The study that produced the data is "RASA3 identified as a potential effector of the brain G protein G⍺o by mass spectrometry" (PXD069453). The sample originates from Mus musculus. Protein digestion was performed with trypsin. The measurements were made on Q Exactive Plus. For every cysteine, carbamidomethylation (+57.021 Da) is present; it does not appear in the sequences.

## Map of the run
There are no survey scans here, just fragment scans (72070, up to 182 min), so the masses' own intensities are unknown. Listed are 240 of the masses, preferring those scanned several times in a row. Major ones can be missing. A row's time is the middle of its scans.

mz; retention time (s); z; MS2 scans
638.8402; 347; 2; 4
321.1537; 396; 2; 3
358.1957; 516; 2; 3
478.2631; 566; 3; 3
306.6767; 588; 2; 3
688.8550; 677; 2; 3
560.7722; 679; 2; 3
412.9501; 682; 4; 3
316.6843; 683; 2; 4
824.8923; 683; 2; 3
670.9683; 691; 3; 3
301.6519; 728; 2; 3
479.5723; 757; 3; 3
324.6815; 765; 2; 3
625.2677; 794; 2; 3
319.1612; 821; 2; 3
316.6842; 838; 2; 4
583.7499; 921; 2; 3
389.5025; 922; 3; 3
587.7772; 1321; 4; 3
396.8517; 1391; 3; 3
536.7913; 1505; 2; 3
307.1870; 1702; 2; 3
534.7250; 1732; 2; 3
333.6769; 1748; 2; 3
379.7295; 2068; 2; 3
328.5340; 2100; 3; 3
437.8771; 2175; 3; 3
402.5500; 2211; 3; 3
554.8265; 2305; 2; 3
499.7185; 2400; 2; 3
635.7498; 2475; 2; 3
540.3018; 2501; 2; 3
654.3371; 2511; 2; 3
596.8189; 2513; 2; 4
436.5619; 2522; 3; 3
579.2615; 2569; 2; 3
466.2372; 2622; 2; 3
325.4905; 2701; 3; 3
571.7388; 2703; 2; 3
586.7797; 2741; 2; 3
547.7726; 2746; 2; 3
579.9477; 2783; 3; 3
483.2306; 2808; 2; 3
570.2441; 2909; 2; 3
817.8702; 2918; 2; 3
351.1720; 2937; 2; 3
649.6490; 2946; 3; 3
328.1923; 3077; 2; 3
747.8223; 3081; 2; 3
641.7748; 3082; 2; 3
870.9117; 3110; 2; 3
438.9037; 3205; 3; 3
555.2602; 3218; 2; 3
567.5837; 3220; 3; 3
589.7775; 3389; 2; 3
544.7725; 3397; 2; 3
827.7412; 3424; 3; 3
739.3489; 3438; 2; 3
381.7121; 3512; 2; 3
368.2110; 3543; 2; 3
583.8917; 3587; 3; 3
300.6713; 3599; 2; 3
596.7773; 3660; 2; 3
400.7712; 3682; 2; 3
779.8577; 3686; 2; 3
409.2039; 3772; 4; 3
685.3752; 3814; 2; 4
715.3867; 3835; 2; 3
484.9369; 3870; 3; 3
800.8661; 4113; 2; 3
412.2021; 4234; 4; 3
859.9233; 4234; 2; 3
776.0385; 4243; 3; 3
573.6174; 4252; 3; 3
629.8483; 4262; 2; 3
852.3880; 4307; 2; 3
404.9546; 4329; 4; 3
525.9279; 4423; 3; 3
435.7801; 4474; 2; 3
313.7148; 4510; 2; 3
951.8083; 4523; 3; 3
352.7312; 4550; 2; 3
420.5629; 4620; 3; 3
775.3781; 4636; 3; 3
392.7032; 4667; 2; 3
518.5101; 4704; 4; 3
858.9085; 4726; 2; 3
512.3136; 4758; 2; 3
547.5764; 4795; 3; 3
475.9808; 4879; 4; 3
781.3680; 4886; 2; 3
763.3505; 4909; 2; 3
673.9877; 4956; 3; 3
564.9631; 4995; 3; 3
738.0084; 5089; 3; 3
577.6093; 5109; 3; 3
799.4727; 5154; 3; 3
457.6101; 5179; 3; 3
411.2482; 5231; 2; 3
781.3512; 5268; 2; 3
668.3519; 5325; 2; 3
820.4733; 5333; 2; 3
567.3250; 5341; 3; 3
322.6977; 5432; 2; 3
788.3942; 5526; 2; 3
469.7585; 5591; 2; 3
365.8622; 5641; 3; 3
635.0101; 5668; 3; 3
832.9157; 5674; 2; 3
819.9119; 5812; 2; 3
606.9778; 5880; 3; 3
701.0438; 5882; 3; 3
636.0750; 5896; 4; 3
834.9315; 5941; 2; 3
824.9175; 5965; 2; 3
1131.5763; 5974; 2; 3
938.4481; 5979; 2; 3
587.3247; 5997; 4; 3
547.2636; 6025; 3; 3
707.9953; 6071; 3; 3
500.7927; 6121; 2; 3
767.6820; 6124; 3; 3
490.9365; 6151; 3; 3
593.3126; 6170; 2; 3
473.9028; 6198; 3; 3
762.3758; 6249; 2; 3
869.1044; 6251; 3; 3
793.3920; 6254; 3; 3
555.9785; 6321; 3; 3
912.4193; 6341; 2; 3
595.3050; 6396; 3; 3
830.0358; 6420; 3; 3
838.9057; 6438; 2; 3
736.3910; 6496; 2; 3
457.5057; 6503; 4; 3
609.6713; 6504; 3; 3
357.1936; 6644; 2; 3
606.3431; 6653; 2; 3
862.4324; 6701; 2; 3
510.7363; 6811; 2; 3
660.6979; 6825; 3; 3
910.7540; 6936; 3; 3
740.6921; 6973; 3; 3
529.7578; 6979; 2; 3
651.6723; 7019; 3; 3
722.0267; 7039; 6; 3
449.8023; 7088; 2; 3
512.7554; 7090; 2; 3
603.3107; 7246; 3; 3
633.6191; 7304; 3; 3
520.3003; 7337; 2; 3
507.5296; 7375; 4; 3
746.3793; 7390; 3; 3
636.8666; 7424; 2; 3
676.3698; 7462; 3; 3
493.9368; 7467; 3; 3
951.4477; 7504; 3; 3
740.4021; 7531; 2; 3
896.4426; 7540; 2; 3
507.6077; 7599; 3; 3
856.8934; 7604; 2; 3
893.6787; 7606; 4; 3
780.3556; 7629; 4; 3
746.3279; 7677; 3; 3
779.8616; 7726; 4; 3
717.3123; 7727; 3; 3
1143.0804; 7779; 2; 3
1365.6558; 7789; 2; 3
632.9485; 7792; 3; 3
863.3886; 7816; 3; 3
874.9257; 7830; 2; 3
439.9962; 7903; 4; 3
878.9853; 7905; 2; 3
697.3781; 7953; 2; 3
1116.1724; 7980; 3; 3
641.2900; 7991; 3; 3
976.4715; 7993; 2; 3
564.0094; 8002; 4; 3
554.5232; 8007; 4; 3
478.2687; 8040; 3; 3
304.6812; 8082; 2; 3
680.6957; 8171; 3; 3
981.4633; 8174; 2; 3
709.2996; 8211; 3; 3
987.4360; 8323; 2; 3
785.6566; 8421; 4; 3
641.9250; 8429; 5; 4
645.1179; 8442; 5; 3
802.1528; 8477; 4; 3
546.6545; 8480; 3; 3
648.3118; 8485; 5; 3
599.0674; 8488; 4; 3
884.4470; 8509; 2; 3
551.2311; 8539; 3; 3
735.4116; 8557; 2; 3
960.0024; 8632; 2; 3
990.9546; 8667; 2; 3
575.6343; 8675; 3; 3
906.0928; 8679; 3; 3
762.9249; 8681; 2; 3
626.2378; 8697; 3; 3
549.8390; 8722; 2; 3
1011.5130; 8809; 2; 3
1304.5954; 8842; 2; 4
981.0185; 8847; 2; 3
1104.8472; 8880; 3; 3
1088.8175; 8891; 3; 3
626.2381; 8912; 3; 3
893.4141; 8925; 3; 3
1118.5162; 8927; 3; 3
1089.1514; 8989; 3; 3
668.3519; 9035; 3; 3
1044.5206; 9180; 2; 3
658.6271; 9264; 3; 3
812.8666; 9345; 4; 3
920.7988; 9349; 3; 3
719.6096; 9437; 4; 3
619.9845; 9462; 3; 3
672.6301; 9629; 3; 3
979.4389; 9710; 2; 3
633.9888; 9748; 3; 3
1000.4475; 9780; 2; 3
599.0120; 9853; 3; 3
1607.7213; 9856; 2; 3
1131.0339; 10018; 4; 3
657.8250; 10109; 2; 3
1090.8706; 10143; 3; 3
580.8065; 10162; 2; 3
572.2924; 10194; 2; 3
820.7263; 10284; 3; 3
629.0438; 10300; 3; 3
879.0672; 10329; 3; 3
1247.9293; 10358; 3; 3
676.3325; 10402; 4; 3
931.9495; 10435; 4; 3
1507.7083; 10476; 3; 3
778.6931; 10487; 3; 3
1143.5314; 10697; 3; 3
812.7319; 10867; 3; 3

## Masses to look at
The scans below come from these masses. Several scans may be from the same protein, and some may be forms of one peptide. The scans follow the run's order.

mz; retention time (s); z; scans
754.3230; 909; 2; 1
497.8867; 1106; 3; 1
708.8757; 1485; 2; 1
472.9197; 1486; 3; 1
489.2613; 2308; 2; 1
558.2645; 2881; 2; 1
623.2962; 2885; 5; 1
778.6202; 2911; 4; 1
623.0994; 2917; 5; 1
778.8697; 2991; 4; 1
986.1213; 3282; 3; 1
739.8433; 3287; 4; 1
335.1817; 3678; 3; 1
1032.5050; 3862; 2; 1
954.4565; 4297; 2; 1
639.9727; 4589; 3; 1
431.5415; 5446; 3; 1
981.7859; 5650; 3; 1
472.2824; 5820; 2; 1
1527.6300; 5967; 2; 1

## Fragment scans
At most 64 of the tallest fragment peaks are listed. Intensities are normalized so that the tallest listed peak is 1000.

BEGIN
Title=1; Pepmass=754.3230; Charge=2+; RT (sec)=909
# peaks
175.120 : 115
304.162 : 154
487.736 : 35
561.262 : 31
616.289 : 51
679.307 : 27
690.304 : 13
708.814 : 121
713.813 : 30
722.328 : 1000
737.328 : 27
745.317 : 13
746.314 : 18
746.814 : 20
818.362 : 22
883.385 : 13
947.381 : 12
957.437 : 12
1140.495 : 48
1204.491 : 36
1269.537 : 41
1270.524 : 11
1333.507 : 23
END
Labelled peaks:
* 175.120 = y1+
* 304.162 = y2+
* 487.736 = y7++
* 561.262 = y4+
* 616.289 = y9++
* 690.304 = y5+
* 722.328 = prec-CH4SO++
* 745.317 = prec-H2O++
* 883.385 = b7-CH4SO+
* 947.381 = b7+
* 957.437 = y7-NH3+
* 1140.495 = b9-CH4SO+
* 1204.491 = b9+
* 1269.537 = b10-CH4SO+
Interpretation: M[Oxidation]EQERQEQEER
Estimated confidence: 99%
Source protein: Drebrin (Dbn1, Q9QXS6)

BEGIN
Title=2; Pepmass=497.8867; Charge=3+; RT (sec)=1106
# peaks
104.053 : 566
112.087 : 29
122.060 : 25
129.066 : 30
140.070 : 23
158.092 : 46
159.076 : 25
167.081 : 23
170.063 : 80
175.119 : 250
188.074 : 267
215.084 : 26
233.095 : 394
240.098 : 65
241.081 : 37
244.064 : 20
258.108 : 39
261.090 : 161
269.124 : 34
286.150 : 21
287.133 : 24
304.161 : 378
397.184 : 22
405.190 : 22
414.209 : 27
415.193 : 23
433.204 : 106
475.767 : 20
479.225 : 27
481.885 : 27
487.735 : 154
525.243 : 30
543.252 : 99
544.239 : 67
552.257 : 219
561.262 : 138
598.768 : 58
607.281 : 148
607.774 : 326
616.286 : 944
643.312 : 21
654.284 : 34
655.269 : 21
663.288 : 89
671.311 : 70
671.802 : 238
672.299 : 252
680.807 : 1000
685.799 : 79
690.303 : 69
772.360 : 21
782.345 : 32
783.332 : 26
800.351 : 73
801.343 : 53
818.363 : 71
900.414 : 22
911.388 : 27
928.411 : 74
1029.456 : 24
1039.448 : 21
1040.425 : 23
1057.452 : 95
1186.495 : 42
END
Compared with scan 1, the neutral mass is about 15.99 Da lighter. Recurring here: that scan's y1+, y2+, y4+, y5+, y7++ and y9++.
Labelled peaks:
* 104.053 = immonium M
* 112.087 = immonium R-NH3
* 158.092 = y1-NH3+
* 175.119 = y1+
* 233.095 = a2+
* 240.098 = internal-EQ-H2O
* 258.108 = internal-EQ
* 261.090 = b2+
* 286.150 = y2-H2O+
* 287.133 = y2-NH3+
* 304.161 = y2+
* 414.209 = internal-QER
* 415.193 = y3-H2O+
* 433.204 = y3+
* 479.225 = y7-NH3++
* 487.735 = y7++
* 543.252 = y4-H2O+
* 544.239 = y4-NH3+
* 552.257 = y8++
* 561.262 = y4+
* 607.281 = y9-H2O++
* 607.774 = y9-NH3++
* 616.286 = y9++
* 671.802 = y10-H2O++
* 672.299 = y5-H2O+
* 680.807 = y10++
* 690.303 = y5+
* 800.351 = y6-H2O+
* 801.343 = y6-NH3+
* 818.363 = y6+
Interpretation: MEQERQEQEER
Estimated confidence: 99%
Source protein: Drebrin (Dbn1, Q9QXS6)

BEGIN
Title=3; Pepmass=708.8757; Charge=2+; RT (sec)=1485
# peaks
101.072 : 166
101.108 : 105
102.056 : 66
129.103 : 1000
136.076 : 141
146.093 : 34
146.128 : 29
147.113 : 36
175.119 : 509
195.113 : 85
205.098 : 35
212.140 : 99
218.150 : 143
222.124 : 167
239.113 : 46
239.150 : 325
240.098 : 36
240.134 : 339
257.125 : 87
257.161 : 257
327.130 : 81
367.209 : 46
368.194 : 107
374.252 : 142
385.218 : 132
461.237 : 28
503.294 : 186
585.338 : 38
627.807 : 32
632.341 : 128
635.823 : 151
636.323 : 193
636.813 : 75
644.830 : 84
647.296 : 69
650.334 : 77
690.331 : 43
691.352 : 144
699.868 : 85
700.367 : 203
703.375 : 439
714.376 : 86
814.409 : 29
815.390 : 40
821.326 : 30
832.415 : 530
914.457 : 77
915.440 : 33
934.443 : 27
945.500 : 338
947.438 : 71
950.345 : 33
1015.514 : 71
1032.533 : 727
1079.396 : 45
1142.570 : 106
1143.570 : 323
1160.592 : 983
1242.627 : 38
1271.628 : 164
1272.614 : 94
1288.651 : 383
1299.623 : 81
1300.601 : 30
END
Labelled peaks:
* 101.072 = immonium Q
* 101.108 = a1+
* 102.056 = immonium E
* 175.119 = y1+
* 239.150 = b2-H2O+
* 240.134 = b2-NH3+
* 257.125 = internal-QQ
* 257.161 = b2+
* 367.209 = b3-H2O+
* 368.194 = b3-NH3+
* 374.252 = y3+
* 385.218 = b3+
* 503.294 = y4+
* 585.338 = b5+
* 632.341 = y5+
* 635.823 = y11-H2O++
* 636.323 = y11-H2O++ isotope
* 644.830 = y11++
* 699.868 = prec-H2O++
* 700.367 = prec-NH3++
* 703.375 = y6+
* 714.376 = b6+
* 814.409 = y7-H2O+
* 815.390 = y7-NH3+
* 832.415 = y7+
* 914.457 = b8+
* 945.500 = y8+
* 1015.514 = y9-NH3+
* 1032.533 = y9+
* 1143.570 = y10-NH3+
* 1160.592 = y10+
* 1242.627 = b11+
* 1271.628 = y11-NH3+
* 1288.651 = y11+
Interpretation: KQQSLEAEEAKR
Estimated confidence: 99%
Source protein: Drebrin (Dbn1, Q9QXS6)

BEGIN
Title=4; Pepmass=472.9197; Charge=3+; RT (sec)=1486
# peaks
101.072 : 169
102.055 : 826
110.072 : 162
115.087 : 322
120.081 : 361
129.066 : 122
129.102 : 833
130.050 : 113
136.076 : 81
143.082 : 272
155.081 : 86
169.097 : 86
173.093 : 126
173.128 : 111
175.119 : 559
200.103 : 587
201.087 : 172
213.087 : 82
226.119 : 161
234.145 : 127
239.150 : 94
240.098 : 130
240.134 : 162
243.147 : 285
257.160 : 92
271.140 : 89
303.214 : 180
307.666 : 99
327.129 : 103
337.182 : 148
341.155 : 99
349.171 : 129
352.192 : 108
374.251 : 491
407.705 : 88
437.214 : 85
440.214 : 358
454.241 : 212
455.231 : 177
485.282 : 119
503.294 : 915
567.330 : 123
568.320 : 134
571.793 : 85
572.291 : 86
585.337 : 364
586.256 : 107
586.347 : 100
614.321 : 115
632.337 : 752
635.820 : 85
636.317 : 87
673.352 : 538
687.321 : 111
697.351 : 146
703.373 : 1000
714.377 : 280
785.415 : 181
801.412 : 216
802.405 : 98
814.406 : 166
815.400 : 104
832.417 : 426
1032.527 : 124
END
Same neutral mass as scan 3, in a different charge state and at about the same time. Recurring here: scan 3's b6+, y1+, y3+, y4+, y5+, y6+, y7+ and y9+.
Labelled peaks:
* 101.072 = immonium Q
* 102.055 = immonium E
* 173.093 = internal-EA-CO
* 175.119 = y1+
* 201.087 = internal-EA
* 239.150 = b2-H2O+
* 240.134 = b2-NH3+
* 243.147 = y4-H2O++
* 257.160 = b2+
* 303.214 = y2+
* 307.666 = y5-H2O++
* 352.192 = y6++
* 374.251 = y3+
* 407.705 = y7-H2O++
* 454.241 = b4-H2O+
* 485.282 = y4-H2O+
* 503.294 = y4+
* 567.330 = b5-H2O+
* 571.793 = y10-H2O++
* 572.291 = y10-NH3++
* 585.337 = b5+
* 614.321 = y5-H2O+
* 632.337 = y5+
* 635.820 = y11-H2O++
* 636.317 = y11-NH3++
* 697.351 = b6-NH3+
* 703.373 = y6+
* 714.377 = b6+
* 785.415 = b7+
* 814.406 = y7-H2O+
* 832.417 = y7+
* 1032.527 = y9+
Interpretation: KQQSLEAEEAKR
Estimated confidence: 99%
Source protein: Drebrin (Dbn1, Q9QXS6)

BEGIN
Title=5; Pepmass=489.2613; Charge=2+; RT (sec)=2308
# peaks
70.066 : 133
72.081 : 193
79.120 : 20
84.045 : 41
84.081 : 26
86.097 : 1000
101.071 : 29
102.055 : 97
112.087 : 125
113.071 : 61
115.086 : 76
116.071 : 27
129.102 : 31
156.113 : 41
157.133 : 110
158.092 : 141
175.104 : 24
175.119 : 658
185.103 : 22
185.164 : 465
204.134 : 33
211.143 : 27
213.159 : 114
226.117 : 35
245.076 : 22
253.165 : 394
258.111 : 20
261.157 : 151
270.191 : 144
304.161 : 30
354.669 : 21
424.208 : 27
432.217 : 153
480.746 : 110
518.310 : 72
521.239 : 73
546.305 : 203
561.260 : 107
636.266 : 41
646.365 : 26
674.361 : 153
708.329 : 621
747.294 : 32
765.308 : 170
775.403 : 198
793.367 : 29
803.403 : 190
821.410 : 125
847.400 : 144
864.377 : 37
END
Labelled peaks:
* 84.045 = immonium E-H2O
* 86.097 = immonium L/I
* 101.071 = immonium Q
* 102.055 = immonium E
* 112.087 = immonium R-NH3
* 158.092 = y1-NH3+
* 175.119 = y1+
* 253.165 = b2-NH3+
* 270.191 = b2+
* 304.161 = y2+
* 354.669 = y5++
* 424.208 = y6-NH3++
* 432.217 = y3+
* 480.746 = prec-NH3++
* 518.310 = a4+
* 546.305 = b4+
* 561.260 = y4+
* 646.365 = a5+
* 674.361 = b5+
* 708.329 = y5+
* 775.403 = a6+
* 803.403 = b6+
* 847.400 = y6-NH3+
Interpretation: LRFEQER
Estimated confidence: 99%
Source protein: Drebrin (Dbn1, Q9QXS6) (or a close relative)

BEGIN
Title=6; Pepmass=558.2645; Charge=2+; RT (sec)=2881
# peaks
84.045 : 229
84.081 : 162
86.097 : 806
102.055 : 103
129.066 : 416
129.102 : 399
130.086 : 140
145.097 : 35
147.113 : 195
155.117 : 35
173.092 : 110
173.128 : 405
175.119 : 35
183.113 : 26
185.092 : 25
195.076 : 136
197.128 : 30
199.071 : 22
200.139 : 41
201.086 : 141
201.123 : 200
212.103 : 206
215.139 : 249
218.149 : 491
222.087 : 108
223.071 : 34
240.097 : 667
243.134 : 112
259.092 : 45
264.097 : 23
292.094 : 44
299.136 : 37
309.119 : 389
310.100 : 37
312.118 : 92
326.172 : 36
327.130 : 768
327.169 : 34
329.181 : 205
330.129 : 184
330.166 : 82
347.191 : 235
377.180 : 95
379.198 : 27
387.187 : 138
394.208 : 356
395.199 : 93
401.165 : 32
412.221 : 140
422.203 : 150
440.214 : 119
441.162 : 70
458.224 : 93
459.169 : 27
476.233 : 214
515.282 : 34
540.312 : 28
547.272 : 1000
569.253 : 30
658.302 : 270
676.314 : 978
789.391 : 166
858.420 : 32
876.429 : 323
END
Labelled peaks:
* 84.045 = a1+
* 84.081 = immonium K-NH3
* 86.097 = immonium L/I
* 102.055 = immonium E
* 129.102 = y1-H2O+
* 130.086 = y1-NH3+
* 147.113 = y1+
* 173.092 = internal-EA-CO
* 200.139 = y2-H2O+
* 201.086 = internal-EA
* 201.123 = y2-NH3+
* 212.103 = a2+
* 215.139 = internal-LE-CO
* 218.149 = y2+
* 222.087 = b2-H2O+
* 223.071 = b2-NH3+
* 240.097 = b2+
* 243.134 = internal-LE
* 259.092 = internal-EE
* 299.136 = a3+
* 309.119 = b3-H2O+
* 310.100 = b3-NH3+
* 312.118 = internal-EAE-H2O
* 327.130 = b3+
* 329.181 = y3-H2O+
* 330.129 = internal-EAE
* 330.166 = y3-NH3+
* 347.191 = y3+
* 395.199 = y7++
* 401.165 = internal-AEEA
* 412.221 = a4+
* 422.203 = b4-H2O+
* 440.214 = b4+
* 458.224 = y4-H2O+
* 459.169 = internal-EAEE
* 476.233 = y4+
* 547.272 = y5+
* 569.253 = b5+
* 658.302 = y6-H2O+
* 676.314 = y6+
* 789.391 = y7+
* 858.420 = y8-H2O+
* 876.429 = y8+
Interpretation: [Gln->pyro-Glu]-QQSLEAEEAK
Estimated confidence: 99%
Source protein: Drebrin (Dbn1, Q9QXS6)

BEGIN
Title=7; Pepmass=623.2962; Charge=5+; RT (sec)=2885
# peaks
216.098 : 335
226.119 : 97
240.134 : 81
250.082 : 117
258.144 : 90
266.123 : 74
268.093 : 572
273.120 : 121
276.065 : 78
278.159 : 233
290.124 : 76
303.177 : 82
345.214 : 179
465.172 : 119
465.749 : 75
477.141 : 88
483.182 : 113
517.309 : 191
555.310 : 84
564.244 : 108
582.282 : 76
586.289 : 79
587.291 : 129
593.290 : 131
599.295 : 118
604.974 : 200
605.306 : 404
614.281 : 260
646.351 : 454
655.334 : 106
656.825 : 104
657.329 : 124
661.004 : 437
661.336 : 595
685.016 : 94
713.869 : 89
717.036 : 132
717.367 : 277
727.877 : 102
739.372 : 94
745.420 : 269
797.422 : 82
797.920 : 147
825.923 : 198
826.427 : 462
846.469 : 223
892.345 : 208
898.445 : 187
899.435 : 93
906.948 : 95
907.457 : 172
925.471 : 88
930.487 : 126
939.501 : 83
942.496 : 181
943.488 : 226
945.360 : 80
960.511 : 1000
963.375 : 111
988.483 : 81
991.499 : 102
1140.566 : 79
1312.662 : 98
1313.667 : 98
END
Labelled peaks:
* 216.098 = internal-ASG
* 240.134 = b3-H2O+
* 258.144 = b3+
* 273.120 = internal-ASGG
* 278.159 = y4++
* 555.310 = y4+
* 605.306 = y15+++
* 661.336 = y17+++
* 685.016 = y18+++
* 717.367 = y19+++
* 727.877 = y12++
* 892.345 = b10+
* 898.445 = y15-H2O++
* 907.457 = y15++
* 945.360 = b11-H2O+
* 963.375 = b11+
* 991.499 = y17++
Interpretation: VASASGGSCDAPAPAPFN[Deamidated]HRPGSHLDSHRR
Estimated confidence: 80%
Source protein: a variant or close relative of Drebrin (Dbn1, Q9QXS6), if the peptide is right

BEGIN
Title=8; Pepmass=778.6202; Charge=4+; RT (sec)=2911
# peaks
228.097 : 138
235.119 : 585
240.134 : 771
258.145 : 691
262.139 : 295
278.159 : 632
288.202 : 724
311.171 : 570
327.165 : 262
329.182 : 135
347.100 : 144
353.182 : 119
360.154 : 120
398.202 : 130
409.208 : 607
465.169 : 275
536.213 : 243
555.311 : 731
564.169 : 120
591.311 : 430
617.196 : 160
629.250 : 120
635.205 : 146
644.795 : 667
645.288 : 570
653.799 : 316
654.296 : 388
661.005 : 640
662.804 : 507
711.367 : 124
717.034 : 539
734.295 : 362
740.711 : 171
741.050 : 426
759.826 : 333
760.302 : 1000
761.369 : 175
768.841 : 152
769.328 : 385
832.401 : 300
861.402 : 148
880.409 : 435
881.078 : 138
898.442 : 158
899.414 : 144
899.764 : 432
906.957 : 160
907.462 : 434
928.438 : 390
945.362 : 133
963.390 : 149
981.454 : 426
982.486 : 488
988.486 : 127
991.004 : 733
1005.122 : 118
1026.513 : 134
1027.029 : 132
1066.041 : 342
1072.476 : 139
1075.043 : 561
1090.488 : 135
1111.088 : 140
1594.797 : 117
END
Labelled peaks:
* 240.134 = b3-H2O+
* 258.145 = b3+
* 278.159 = y4++
* 311.171 = b4-H2O+
* 329.182 = b4+
* 347.100 = internal-CDA
* 398.202 = b5-H2O+
* 555.311 = y4+
* 661.005 = y17+++
* 717.034 = y19+++
* 740.711 = y20+++
* 741.050 = y20+++ isotope
* 832.401 = y22+++
* 861.402 = y23+++
* 880.409 = y24+++
* 898.442 = y15-NH3++
* 899.414 = y25+++
* 906.957 = y15++
* 928.438 = y26+++
* 945.362 = b11-H2O+
* 963.390 = b11+
* 982.486 = y17-NH3++
* 991.004 = y17++
* 1026.513 = y18++
* 1066.041 = y19-H2O++
* 1075.043 = y19++
Interpretation: VASASGGSCDAPAPAPFNHRPGSHLDSHRR
Estimated confidence: 90%
Source protein: a variant or close relative of Drebrin (Dbn1, Q9QXS6)

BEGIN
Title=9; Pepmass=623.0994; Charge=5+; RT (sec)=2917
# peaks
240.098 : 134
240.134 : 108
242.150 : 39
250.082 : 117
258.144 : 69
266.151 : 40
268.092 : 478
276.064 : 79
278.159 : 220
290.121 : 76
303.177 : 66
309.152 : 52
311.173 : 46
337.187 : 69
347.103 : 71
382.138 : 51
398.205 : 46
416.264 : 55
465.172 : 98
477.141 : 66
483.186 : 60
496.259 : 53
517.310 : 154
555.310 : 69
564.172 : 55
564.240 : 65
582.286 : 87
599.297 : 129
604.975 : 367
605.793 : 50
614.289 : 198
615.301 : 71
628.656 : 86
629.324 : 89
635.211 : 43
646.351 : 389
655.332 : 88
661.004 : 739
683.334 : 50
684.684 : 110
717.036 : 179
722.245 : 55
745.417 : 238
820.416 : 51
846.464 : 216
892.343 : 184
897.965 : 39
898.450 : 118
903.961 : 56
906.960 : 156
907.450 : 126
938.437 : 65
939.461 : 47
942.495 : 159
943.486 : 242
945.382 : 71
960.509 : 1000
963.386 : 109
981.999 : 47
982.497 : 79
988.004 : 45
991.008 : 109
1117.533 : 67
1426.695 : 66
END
Same neutral mass as scan 8, at another charge and at about the same time. Shared peaks include that scan's b3+, b11+, y4+, y4++, y15++, y17++, y17+++ and y19+++.
Labelled peaks:
* 240.134 = b3-H2O+
* 258.144 = b3+
* 266.151 = internal-PAP
* 278.159 = y4++
* 311.173 = b4-H2O+
* 337.187 = internal-APAP
* 347.103 = internal-CDA
* 398.205 = b5-H2O+
* 555.310 = y4+
* 604.975 = y15+++
* 628.656 = y16+++
* 661.004 = y17+++
* 684.684 = y18+++
* 717.036 = y19+++
* 892.343 = b10+
* 898.450 = y15-NH3++
* 906.960 = y15++
* 945.382 = b11-H2O+
* 963.386 = b11+
* 981.999 = y17-H2O++
* 982.497 = y17-NH3++
* 991.008 = y17++
Interpretation: VASASGGSCDAPAPAPFNHRPGSHLDSHRR
Estimated confidence: 90%
Source protein: a variant or close relative of Drebrin (Dbn1, Q9QXS6)

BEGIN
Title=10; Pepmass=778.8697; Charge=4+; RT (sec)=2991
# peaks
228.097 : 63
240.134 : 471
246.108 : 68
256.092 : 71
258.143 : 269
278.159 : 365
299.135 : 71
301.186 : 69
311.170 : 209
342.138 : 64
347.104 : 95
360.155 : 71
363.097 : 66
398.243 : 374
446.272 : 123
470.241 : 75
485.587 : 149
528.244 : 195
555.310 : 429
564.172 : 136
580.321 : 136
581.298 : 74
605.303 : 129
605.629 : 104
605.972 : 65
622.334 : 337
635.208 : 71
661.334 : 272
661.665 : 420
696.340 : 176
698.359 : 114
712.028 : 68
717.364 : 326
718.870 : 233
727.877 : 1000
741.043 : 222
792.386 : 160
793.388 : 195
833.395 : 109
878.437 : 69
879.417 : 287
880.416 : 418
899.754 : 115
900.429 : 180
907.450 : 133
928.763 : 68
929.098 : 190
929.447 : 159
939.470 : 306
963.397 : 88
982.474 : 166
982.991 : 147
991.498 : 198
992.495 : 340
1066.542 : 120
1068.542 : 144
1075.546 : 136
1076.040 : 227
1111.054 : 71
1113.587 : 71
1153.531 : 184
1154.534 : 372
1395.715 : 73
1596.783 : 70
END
Relative to scan 9, the neutral mass is about 0.99 Da heavier. The peaks in common include scan 9's b3+, y4+ and y4++. Shifted by that mass, divided by the ion's charge: that scan's y15++ to 907.450, y15+++ to 605.303, y17++ to 991.498, y17+++ to 661.334, y19+++ to 717.364.
Labelled peaks:
* 228.097 = internal-SAS-H2O
* 240.134 = b3-H2O+
* 246.108 = internal-SAS
* 258.143 = b3+
* 278.159 = y4++
* 311.170 = b4-H2O+
* 347.104 = internal-CDA
* 360.155 = internal-PFN[Deamidated]
* 363.097 = internal-SCD
* 485.587 = y12+++
* 528.244 = internal-PAPFN[Deamidated]
* 555.310 = y4+
* 581.298 = y10++
* 605.303 = y15+++
* 661.334 = y17+++
* 661.665 = y17+++ isotope
* 717.364 = y19+++
* 718.870 = y12-H2O++
* 727.877 = y12++
* 741.043 = y20+++
* 899.754 = y25+++
* 907.450 = y15++
* 928.763 = y26+++
* 929.098 = y26+++ isotope
* 982.991 = y17-NH3++
* 991.498 = y17++
* 1066.542 = y19-H2O++
* 1075.546 = y19++
* 1076.040 = y19++ isotope
* 1111.054 = y20++
Interpretation: VASASGGSCDAPAPAPFN[Deamidated]HRPGSHLDSHRR
Estimated confidence: 85%
Source protein: a variant or close relative of Drebrin (Dbn1, Q9QXS6)

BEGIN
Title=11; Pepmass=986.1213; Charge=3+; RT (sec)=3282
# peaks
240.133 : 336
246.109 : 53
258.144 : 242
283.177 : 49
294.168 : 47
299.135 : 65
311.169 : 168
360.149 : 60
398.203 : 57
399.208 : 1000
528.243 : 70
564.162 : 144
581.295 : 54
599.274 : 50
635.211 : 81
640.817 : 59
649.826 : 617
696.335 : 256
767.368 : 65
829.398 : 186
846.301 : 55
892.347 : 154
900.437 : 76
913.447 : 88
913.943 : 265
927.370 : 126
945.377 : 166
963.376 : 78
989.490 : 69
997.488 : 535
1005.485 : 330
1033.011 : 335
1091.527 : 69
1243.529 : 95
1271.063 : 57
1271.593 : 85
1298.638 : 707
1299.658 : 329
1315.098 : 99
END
Against scan 10, this peptide measures about 156.11 Da lighter. Recurring here: scan 10's b3+. Shifted by that mass, divided by the ion's charge: that scan's y4+ to 399.208 (y3+ here), y12++ to 649.826 (y11++ here), y15++ to 829.398 (y14++ here), y17++ to 913.447 (y16++ here), y19++ to 997.488 (y18++ here).
Labelled peaks:
* 240.133 = b3-H2O+
* 246.109 = internal-SAS
* 258.144 = b3+
* 294.168 = y2-H2O+
* 311.169 = b4-H2O+
* 398.203 = b5-H2O+
* 399.208 = y3+
* 528.243 = internal-PAPFN[Deamidated]
* 581.295 = y10++
* 599.274 = b8-H2O+
* 640.817 = y11-H2O++
* 649.826 = y11++
* 829.398 = y14++
* 892.347 = b10+
* 913.447 = y16++
* 945.377 = b11-H2O+
* 963.376 = b11+
* 997.488 = y18++
* 1005.485 = y9+
* 1033.011 = y19++
* 1271.063 = y24++
* 1298.638 = y11+
Interpretation: VASASGGSCDAPAPAPFN[Deamidated]HRPGSHLDSHR
Estimated confidence: 90%
Source protein: a variant or close relative of Drebrin (Dbn1, Q9QXS6)

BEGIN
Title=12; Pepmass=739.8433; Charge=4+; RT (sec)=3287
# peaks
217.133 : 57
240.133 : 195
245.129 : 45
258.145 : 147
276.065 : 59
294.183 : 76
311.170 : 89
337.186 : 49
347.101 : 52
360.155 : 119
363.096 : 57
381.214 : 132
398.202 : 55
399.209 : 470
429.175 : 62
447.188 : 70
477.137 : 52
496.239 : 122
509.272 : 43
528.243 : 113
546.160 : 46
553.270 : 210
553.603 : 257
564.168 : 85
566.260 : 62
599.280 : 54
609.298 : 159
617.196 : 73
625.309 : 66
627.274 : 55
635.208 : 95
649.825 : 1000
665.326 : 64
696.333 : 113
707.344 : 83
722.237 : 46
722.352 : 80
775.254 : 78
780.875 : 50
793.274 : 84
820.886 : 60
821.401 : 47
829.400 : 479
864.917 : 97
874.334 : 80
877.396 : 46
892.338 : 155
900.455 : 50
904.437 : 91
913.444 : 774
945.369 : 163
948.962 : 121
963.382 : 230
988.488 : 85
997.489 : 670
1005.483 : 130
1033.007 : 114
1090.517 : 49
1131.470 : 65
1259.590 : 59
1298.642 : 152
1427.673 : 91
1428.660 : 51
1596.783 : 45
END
The same neutral mass as scan 11, at another charge and at about the same time. The peaks in common include that scan's y3+, y9+, y11+, y11++, y14++, y16++, y18++ and y19++.
Labelled peaks:
* 217.133 = internal-PF-CO
* 240.133 = b3-H2O+
* 245.129 = internal-PF
* 258.145 = b3+
* 276.065 = internal-CD
* 311.170 = b4-H2O+
* 337.186 = internal-APAP
* 347.101 = internal-CDA
* 360.155 = internal-PFN[Deamidated]
* 363.096 = internal-SCD
* 398.202 = b5-H2O+
* 399.209 = y3+
* 528.243 = internal-PAPFN[Deamidated]
* 553.270 = y14+++
* 553.603 = y14+++ isotope
* 599.280 = b8-H2O+
* 609.298 = y16+++
* 649.825 = y11++
* 665.326 = y18+++
* 707.344 = y12++
* 780.875 = y13++
* 820.886 = y14-NH3++
* 829.400 = y14++
* 864.917 = y15++
* 874.334 = b10-H2O+
* 892.338 = b10+
* 904.437 = y16-H2O++
* 913.444 = y16++
* 945.369 = b11-H2O+
* 948.962 = y17++
* 963.382 = b11+
* 988.488 = y18-H2O++
* 997.489 = y18++
* 1005.483 = y9+
* 1033.007 = y19++
* 1090.517 = y20++
* 1131.470 = b13+
* 1298.642 = y11+
Interpretation: VASASGGSCDAPAPAPFN[Deamidated]HRPGSHLDSHR
Estimated confidence: 90%
Source protein: a variant or close relative of Drebrin (Dbn1, Q9QXS6)

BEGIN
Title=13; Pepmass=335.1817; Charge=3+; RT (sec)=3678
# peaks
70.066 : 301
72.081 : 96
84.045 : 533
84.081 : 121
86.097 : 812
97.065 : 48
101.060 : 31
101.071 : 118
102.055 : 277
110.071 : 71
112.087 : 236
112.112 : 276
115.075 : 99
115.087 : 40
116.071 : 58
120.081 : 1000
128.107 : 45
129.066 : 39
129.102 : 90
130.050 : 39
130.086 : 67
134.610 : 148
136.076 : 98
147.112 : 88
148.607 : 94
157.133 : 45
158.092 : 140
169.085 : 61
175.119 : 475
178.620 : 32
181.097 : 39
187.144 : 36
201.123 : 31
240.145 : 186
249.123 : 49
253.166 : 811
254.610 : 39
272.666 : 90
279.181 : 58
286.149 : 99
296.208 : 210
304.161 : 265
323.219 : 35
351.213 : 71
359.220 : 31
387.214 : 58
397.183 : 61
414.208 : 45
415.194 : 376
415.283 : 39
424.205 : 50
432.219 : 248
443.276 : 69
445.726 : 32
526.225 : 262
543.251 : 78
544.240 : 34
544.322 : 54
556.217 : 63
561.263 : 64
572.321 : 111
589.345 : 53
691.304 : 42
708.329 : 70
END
Relative to scan 5, the neutral mass is about 26.02 Da heavier. Recurring here: scan 5's y1+, y2+, y3+, y4+ and y5+. Shifted by that mass: that scan's b2+ to 296.208, b4+ to 572.321.
Labelled peaks:
* 84.045 = immonium E-H2O
* 86.097 = immonium L/I
* 101.071 = immonium Q
* 102.055 = immonium E
* 112.087 = immonium R-NH3
* 112.112 = a1+
* 120.081 = immonium F
* 148.607 = b2++
* 158.092 = y1-NH3+
* 175.119 = y1+
* 279.181 = b2-NH3+
* 286.149 = y2-H2O+
* 296.208 = b2+
* 304.161 = y2+
* 414.208 = y3-H2O+
* 415.194 = y3-NH3+
* 415.283 = a3+
* 424.205 = y6-NH3++
* 432.219 = y3+
* 443.276 = b3+
* 543.251 = y4-H2O+
* 544.240 = y4-NH3+
* 544.322 = a4+
* 561.263 = y4+
* 572.321 = b4+
* 691.304 = y5-NH3+
* 708.329 = y5+
Interpretation: [Delta:H(2)C(2)]-LRFEQER
Estimated confidence: 85%
Source protein: Drebrin (Dbn1, Q9QXS6) (or a close relative)

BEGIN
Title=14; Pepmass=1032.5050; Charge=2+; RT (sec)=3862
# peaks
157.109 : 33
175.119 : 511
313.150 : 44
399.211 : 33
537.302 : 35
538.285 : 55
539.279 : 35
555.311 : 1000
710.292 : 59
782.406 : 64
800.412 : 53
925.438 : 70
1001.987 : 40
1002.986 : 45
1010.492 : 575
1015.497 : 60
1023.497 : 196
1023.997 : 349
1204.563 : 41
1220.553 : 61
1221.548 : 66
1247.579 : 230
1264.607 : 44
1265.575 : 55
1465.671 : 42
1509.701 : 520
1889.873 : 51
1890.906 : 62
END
Labelled peaks:
* 157.109 = y1-H2O+
* 175.119 = y1+
* 313.150 = b3+
* 537.302 = y4-H2O+
* 538.285 = y4-NH3+
* 555.311 = y4+
* 710.292 = internal-PCSHLD
* 782.406 = b8-H2O+
* 800.412 = b8+
* 1023.497 = prec-H2O++
* 1023.997 = prec-NH3++
* 1247.579 = y10-NH3+
* 1264.607 = y10+
* 1509.701 = b14+
* 1889.873 = b17+
Interpretation: TPNLSSSLPCSHLDSHRR
Estimated confidence: 60%
Source protein: Drebrin (Dbn1, Q9QXS6), if the peptide is right

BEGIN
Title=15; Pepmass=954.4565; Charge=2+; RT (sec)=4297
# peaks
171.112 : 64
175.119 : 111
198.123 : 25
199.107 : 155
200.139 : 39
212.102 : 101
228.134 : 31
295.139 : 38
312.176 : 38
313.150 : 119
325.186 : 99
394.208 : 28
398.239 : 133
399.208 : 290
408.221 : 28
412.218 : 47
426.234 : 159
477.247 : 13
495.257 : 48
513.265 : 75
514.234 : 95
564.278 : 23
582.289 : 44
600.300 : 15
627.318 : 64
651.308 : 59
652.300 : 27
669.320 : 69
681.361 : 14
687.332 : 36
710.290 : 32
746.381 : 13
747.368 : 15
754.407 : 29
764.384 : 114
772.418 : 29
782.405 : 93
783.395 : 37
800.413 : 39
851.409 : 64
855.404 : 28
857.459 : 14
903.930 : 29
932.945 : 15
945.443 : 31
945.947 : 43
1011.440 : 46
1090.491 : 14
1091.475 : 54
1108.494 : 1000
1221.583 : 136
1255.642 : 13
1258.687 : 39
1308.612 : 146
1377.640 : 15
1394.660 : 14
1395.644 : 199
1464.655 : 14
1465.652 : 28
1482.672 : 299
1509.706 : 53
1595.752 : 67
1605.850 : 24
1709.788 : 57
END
Labelled peaks:
* 171.112 = a2+
* 175.119 = y1+
* 199.107 = b2+
* 200.139 = internal-NL-CO
* 212.102 = internal-PN
* 228.134 = internal-NL
* 295.139 = b3-H2O+
* 312.176 = y2+
* 313.150 = b3+
* 325.186 = internal-PNL
* 398.239 = a4+
* 399.208 = y3+
* 408.221 = b4-H2O+
* 412.218 = internal-PNLS
* 426.234 = b4+
* 495.257 = b5-H2O+
* 513.265 = b5+
* 514.234 = y4+
* 582.289 = b6-H2O+
* 600.300 = b6+
* 627.318 = y5+
* 669.320 = b7-H2O+
* 687.332 = b7+
* 710.290 = internal-PCSHLD
* 764.384 = y6+
* 772.418 = a8+
* 782.405 = b8-H2O+
* 783.395 = b8-NH3+
* 800.413 = b8+
* 851.409 = y7+
* 855.404 = y15++
* 903.930 = y16++
* 945.443 = prec-H2O++
* 945.947 = prec-NH3++
* 1011.440 = y8+
* 1090.491 = y9-H2O+
* 1091.475 = y9-NH3+
* 1108.494 = y9+
* 1221.583 = y10+
* 1308.612 = y11+
* 1377.640 = b13-NH3+
* 1394.660 = b13+
* 1395.644 = y12+
* 1464.655 = y13-H2O+
* 1465.652 = y13-NH3+
* 1482.672 = y13+
* 1509.706 = b14+
* 1595.752 = y14+
* 1709.788 = y15+
Interpretation: TPNLSSSLPCSHLDSHR
Estimated confidence: 99%
Source protein: Drebrin (Dbn1, Q9QXS6)

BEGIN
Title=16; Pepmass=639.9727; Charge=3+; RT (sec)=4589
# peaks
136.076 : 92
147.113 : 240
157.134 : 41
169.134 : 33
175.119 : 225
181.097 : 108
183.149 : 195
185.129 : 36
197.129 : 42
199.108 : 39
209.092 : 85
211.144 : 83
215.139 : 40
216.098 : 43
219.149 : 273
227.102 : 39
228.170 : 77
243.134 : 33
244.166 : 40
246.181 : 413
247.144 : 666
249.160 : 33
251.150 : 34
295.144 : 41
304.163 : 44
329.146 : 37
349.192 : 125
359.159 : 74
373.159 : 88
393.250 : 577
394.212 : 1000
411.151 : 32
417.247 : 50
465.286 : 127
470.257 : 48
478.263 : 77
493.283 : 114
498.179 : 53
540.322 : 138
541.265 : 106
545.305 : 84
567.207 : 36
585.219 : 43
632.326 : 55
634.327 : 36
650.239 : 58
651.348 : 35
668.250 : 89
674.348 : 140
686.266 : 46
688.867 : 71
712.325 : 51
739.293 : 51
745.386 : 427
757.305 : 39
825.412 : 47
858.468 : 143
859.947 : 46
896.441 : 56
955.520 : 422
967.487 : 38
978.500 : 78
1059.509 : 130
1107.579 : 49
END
Labelled peaks:
* 175.119 = y1+
* 199.108 = a2+
* 209.092 = b2-H2O+
* 227.102 = b2+
* 304.163 = y2+
* 329.146 = internal-AEQ
* 411.151 = b4-H2O+
* 417.247 = y3+
* 478.263 = y8++
* 498.179 = b5-H2O+
* 545.305 = y4+
* 585.219 = b6-H2O+
* 674.348 = y5+
* 686.266 = b7-H2O+
* 745.386 = y6+
* 757.305 = b8-H2O+
* 858.468 = y7+
* 955.520 = y8+
Interpretation: [Acetyl]-SPSDSSTASTPIAEQIER
Estimated confidence: 90%
Source protein: Drebrin (Dbn1, Q9QXS6)

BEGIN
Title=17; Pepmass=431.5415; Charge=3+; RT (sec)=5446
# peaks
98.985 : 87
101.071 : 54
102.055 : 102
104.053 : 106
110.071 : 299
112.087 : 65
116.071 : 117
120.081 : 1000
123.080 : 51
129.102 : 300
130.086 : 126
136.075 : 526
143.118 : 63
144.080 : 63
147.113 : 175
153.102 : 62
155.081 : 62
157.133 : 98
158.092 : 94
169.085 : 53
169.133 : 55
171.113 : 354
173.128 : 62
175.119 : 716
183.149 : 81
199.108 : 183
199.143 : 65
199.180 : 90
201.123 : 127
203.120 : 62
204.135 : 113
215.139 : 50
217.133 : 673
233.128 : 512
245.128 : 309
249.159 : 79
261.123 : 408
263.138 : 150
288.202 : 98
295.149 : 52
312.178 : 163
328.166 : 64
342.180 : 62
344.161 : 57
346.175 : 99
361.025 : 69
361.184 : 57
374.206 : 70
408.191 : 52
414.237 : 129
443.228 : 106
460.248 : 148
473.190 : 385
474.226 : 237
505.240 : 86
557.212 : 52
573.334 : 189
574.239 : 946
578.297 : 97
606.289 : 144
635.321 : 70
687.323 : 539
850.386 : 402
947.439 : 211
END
Labelled peaks: no assignments
Interpretation: unknown

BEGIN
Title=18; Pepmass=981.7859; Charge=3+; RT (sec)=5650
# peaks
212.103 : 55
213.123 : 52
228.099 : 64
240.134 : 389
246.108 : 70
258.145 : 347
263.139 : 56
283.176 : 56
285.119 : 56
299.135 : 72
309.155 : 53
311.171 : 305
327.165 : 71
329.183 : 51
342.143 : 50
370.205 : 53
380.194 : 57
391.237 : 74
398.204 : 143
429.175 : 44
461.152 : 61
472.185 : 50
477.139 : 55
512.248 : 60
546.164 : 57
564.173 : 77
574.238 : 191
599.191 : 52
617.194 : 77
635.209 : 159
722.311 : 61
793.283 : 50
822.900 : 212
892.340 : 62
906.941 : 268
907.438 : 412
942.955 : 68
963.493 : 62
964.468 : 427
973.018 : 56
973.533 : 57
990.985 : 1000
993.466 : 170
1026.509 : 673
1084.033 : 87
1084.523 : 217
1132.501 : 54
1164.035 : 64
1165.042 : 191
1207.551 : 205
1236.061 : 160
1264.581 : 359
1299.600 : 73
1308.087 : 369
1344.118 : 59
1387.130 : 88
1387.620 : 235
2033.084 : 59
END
Labelled peaks:
* 228.099 = internal-SAS-H2O
* 240.134 = b3-H2O+
* 246.108 = internal-SAS
* 258.145 = b3+
* 263.139 = y2+
* 311.171 = b4-H2O+
* 329.183 = b4+
* 398.204 = b5-H2O+
* 512.248 = b7-H2O+
* 822.900 = y13++
* 892.340 = b10+
* 906.941 = y15++
* 907.438 = y15++ isotope
* 990.985 = y17++
* 993.466 = y8+
* 1026.509 = y18++
* 1084.033 = y19++
* 1164.035 = y20++
* 1207.551 = y21++
* 1236.061 = y22++
* 1264.581 = y23++
* 1308.087 = y24++
* 1387.130 = y26++
* 1387.620 = y26++ isotope
Interpretation: VASASGGSCDAPAPAPFNHRPGRPYCPF
Estimated confidence: 99%
Source protein: Drebrin (Dbn1, Q9QXS6)

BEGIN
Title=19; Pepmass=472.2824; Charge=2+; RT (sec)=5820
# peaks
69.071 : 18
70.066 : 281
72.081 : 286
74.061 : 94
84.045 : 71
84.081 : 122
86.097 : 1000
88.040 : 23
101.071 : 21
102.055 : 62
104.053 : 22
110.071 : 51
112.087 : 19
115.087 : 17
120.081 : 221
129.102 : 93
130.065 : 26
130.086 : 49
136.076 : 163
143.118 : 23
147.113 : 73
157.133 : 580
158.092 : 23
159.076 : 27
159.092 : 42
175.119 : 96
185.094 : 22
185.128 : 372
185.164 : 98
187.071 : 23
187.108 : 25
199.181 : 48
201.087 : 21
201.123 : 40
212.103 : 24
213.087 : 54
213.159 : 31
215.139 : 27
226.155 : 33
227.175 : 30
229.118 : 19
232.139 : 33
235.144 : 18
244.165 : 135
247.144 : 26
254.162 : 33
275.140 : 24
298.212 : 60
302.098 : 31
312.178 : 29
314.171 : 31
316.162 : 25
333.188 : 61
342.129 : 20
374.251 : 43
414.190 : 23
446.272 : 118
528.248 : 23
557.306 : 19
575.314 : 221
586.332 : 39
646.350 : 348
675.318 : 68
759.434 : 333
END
Labelled peaks:
* 74.061 = immonium T
* 84.045 = immonium E-H2O
* 86.097 = immonium L/I
* 102.055 = immonium E
* 112.087 = immonium R-NH3
* 157.133 = a2+
* 158.092 = y1-NH3+
* 159.076 = internal-TG
* 175.119 = y1+
* 185.128 = b2+
* 199.181 = internal-IL-CO
* 201.087 = internal-AE
* 215.139 = internal-LT
* 227.175 = internal-IL
* 232.139 = y2+
* 298.212 = b3+
* 314.171 = internal-LAE
* 316.162 = y3-NH3+
* 333.188 = y3+
* 446.272 = y4+
* 557.306 = y5-H2O+
* 575.314 = y5+
* 646.350 = y6+
* 759.434 = y7+
Interpretation: AILAELTGR
Estimated confidence: 99%
Source protein: Pyruvate dehydrogenase E1 component subunit alpha, somatic form, mitochondrial (Pdha1, P35486)

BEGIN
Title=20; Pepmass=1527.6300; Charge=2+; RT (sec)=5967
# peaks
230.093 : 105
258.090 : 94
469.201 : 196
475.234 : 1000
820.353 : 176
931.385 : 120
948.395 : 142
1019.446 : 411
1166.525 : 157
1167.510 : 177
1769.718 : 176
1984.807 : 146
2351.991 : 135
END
Labelled peaks:
* 258.090 = internal-PC
* 469.201 = b5-H2O+
* 475.234 = y4+
* 820.353 = y7+
* 931.385 = y8-NH3+
* 1019.446 = y9+
* 1166.525 = y10+
* 1769.718 = y15+
* 1984.807 = y17+
* 2351.991 = y20+
Interpretation: EGTQASEGYFSQSQ[Deamidated]EEEFAQSEEPCAK
Estimated confidence: 75%
Source protein: Drebrin (Dbn1, Q9QXS6), if the peptide is right

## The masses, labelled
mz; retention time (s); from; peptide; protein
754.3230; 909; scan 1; M[Oxidation]EQERQEQEER; Dbn1
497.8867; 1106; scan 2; MEQERQEQEER; Dbn1
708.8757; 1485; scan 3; KQQSLEAEEAKR; Dbn1
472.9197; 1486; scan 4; KQQSLEAEEAKR; Dbn1
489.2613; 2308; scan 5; LRFEQER; Dbn1 (or a close relative)
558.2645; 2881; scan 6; [Gln->pyro-Glu]-QQSLEAEEAK; Dbn1
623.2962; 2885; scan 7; VASASGGSCDAPAPAPFN[Deamidated]HRPGSHLDSHRR (uncertain); a variant or close relative of Dbn1, if the peptide is right
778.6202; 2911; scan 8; VASASGGSCDAPAPAPFNHRPGSHLDSHRR; a variant or close relative of Dbn1
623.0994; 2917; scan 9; VASASGGSCDAPAPAPFNHRPGSHLDSHRR; a variant or close relative of Dbn1
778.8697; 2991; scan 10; VASASGGSCDAPAPAPFN[Deamidated]HRPGSHLDSHRR; a variant or close relative of Dbn1
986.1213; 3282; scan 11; VASASGGSCDAPAPAPFN[Deamidated]HRPGSHLDSHR; a variant or close relative of Dbn1
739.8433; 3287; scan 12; VASASGGSCDAPAPAPFN[Deamidated]HRPGSHLDSHR; a variant or close relative of Dbn1
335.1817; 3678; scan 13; [Delta:H(2)C(2)]-LRFEQER; Dbn1 (or a close relative)
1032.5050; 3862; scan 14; TPNLSSSLPCSHLDSHRR (uncertain); Dbn1, if the peptide is right
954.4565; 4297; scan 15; TPNLSSSLPCSHLDSHR; Dbn1
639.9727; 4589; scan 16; [Acetyl]-SPSDSSTASTPIAEQIER; Dbn1
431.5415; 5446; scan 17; unknown; -
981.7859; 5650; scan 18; VASASGGSCDAPAPAPFNHRPGRPYCPF; Dbn1
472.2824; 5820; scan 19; AILAELTGR; Pdha1
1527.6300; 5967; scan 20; EGTQASEGYFSQSQ[Deamidated]EEEFAQSEEPCAK (uncertain); Dbn1, if the peptide is right

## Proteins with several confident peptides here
- Scans 1, 2, 3, 4, 5, 6, 8, 9, 10, 11, 12, 13, 15, 16 and 18: 9 peptides of Drebrin (Dbn1, Q9QXS6) or of its close relatives. Scans 7, 14 and 20 may belong here too.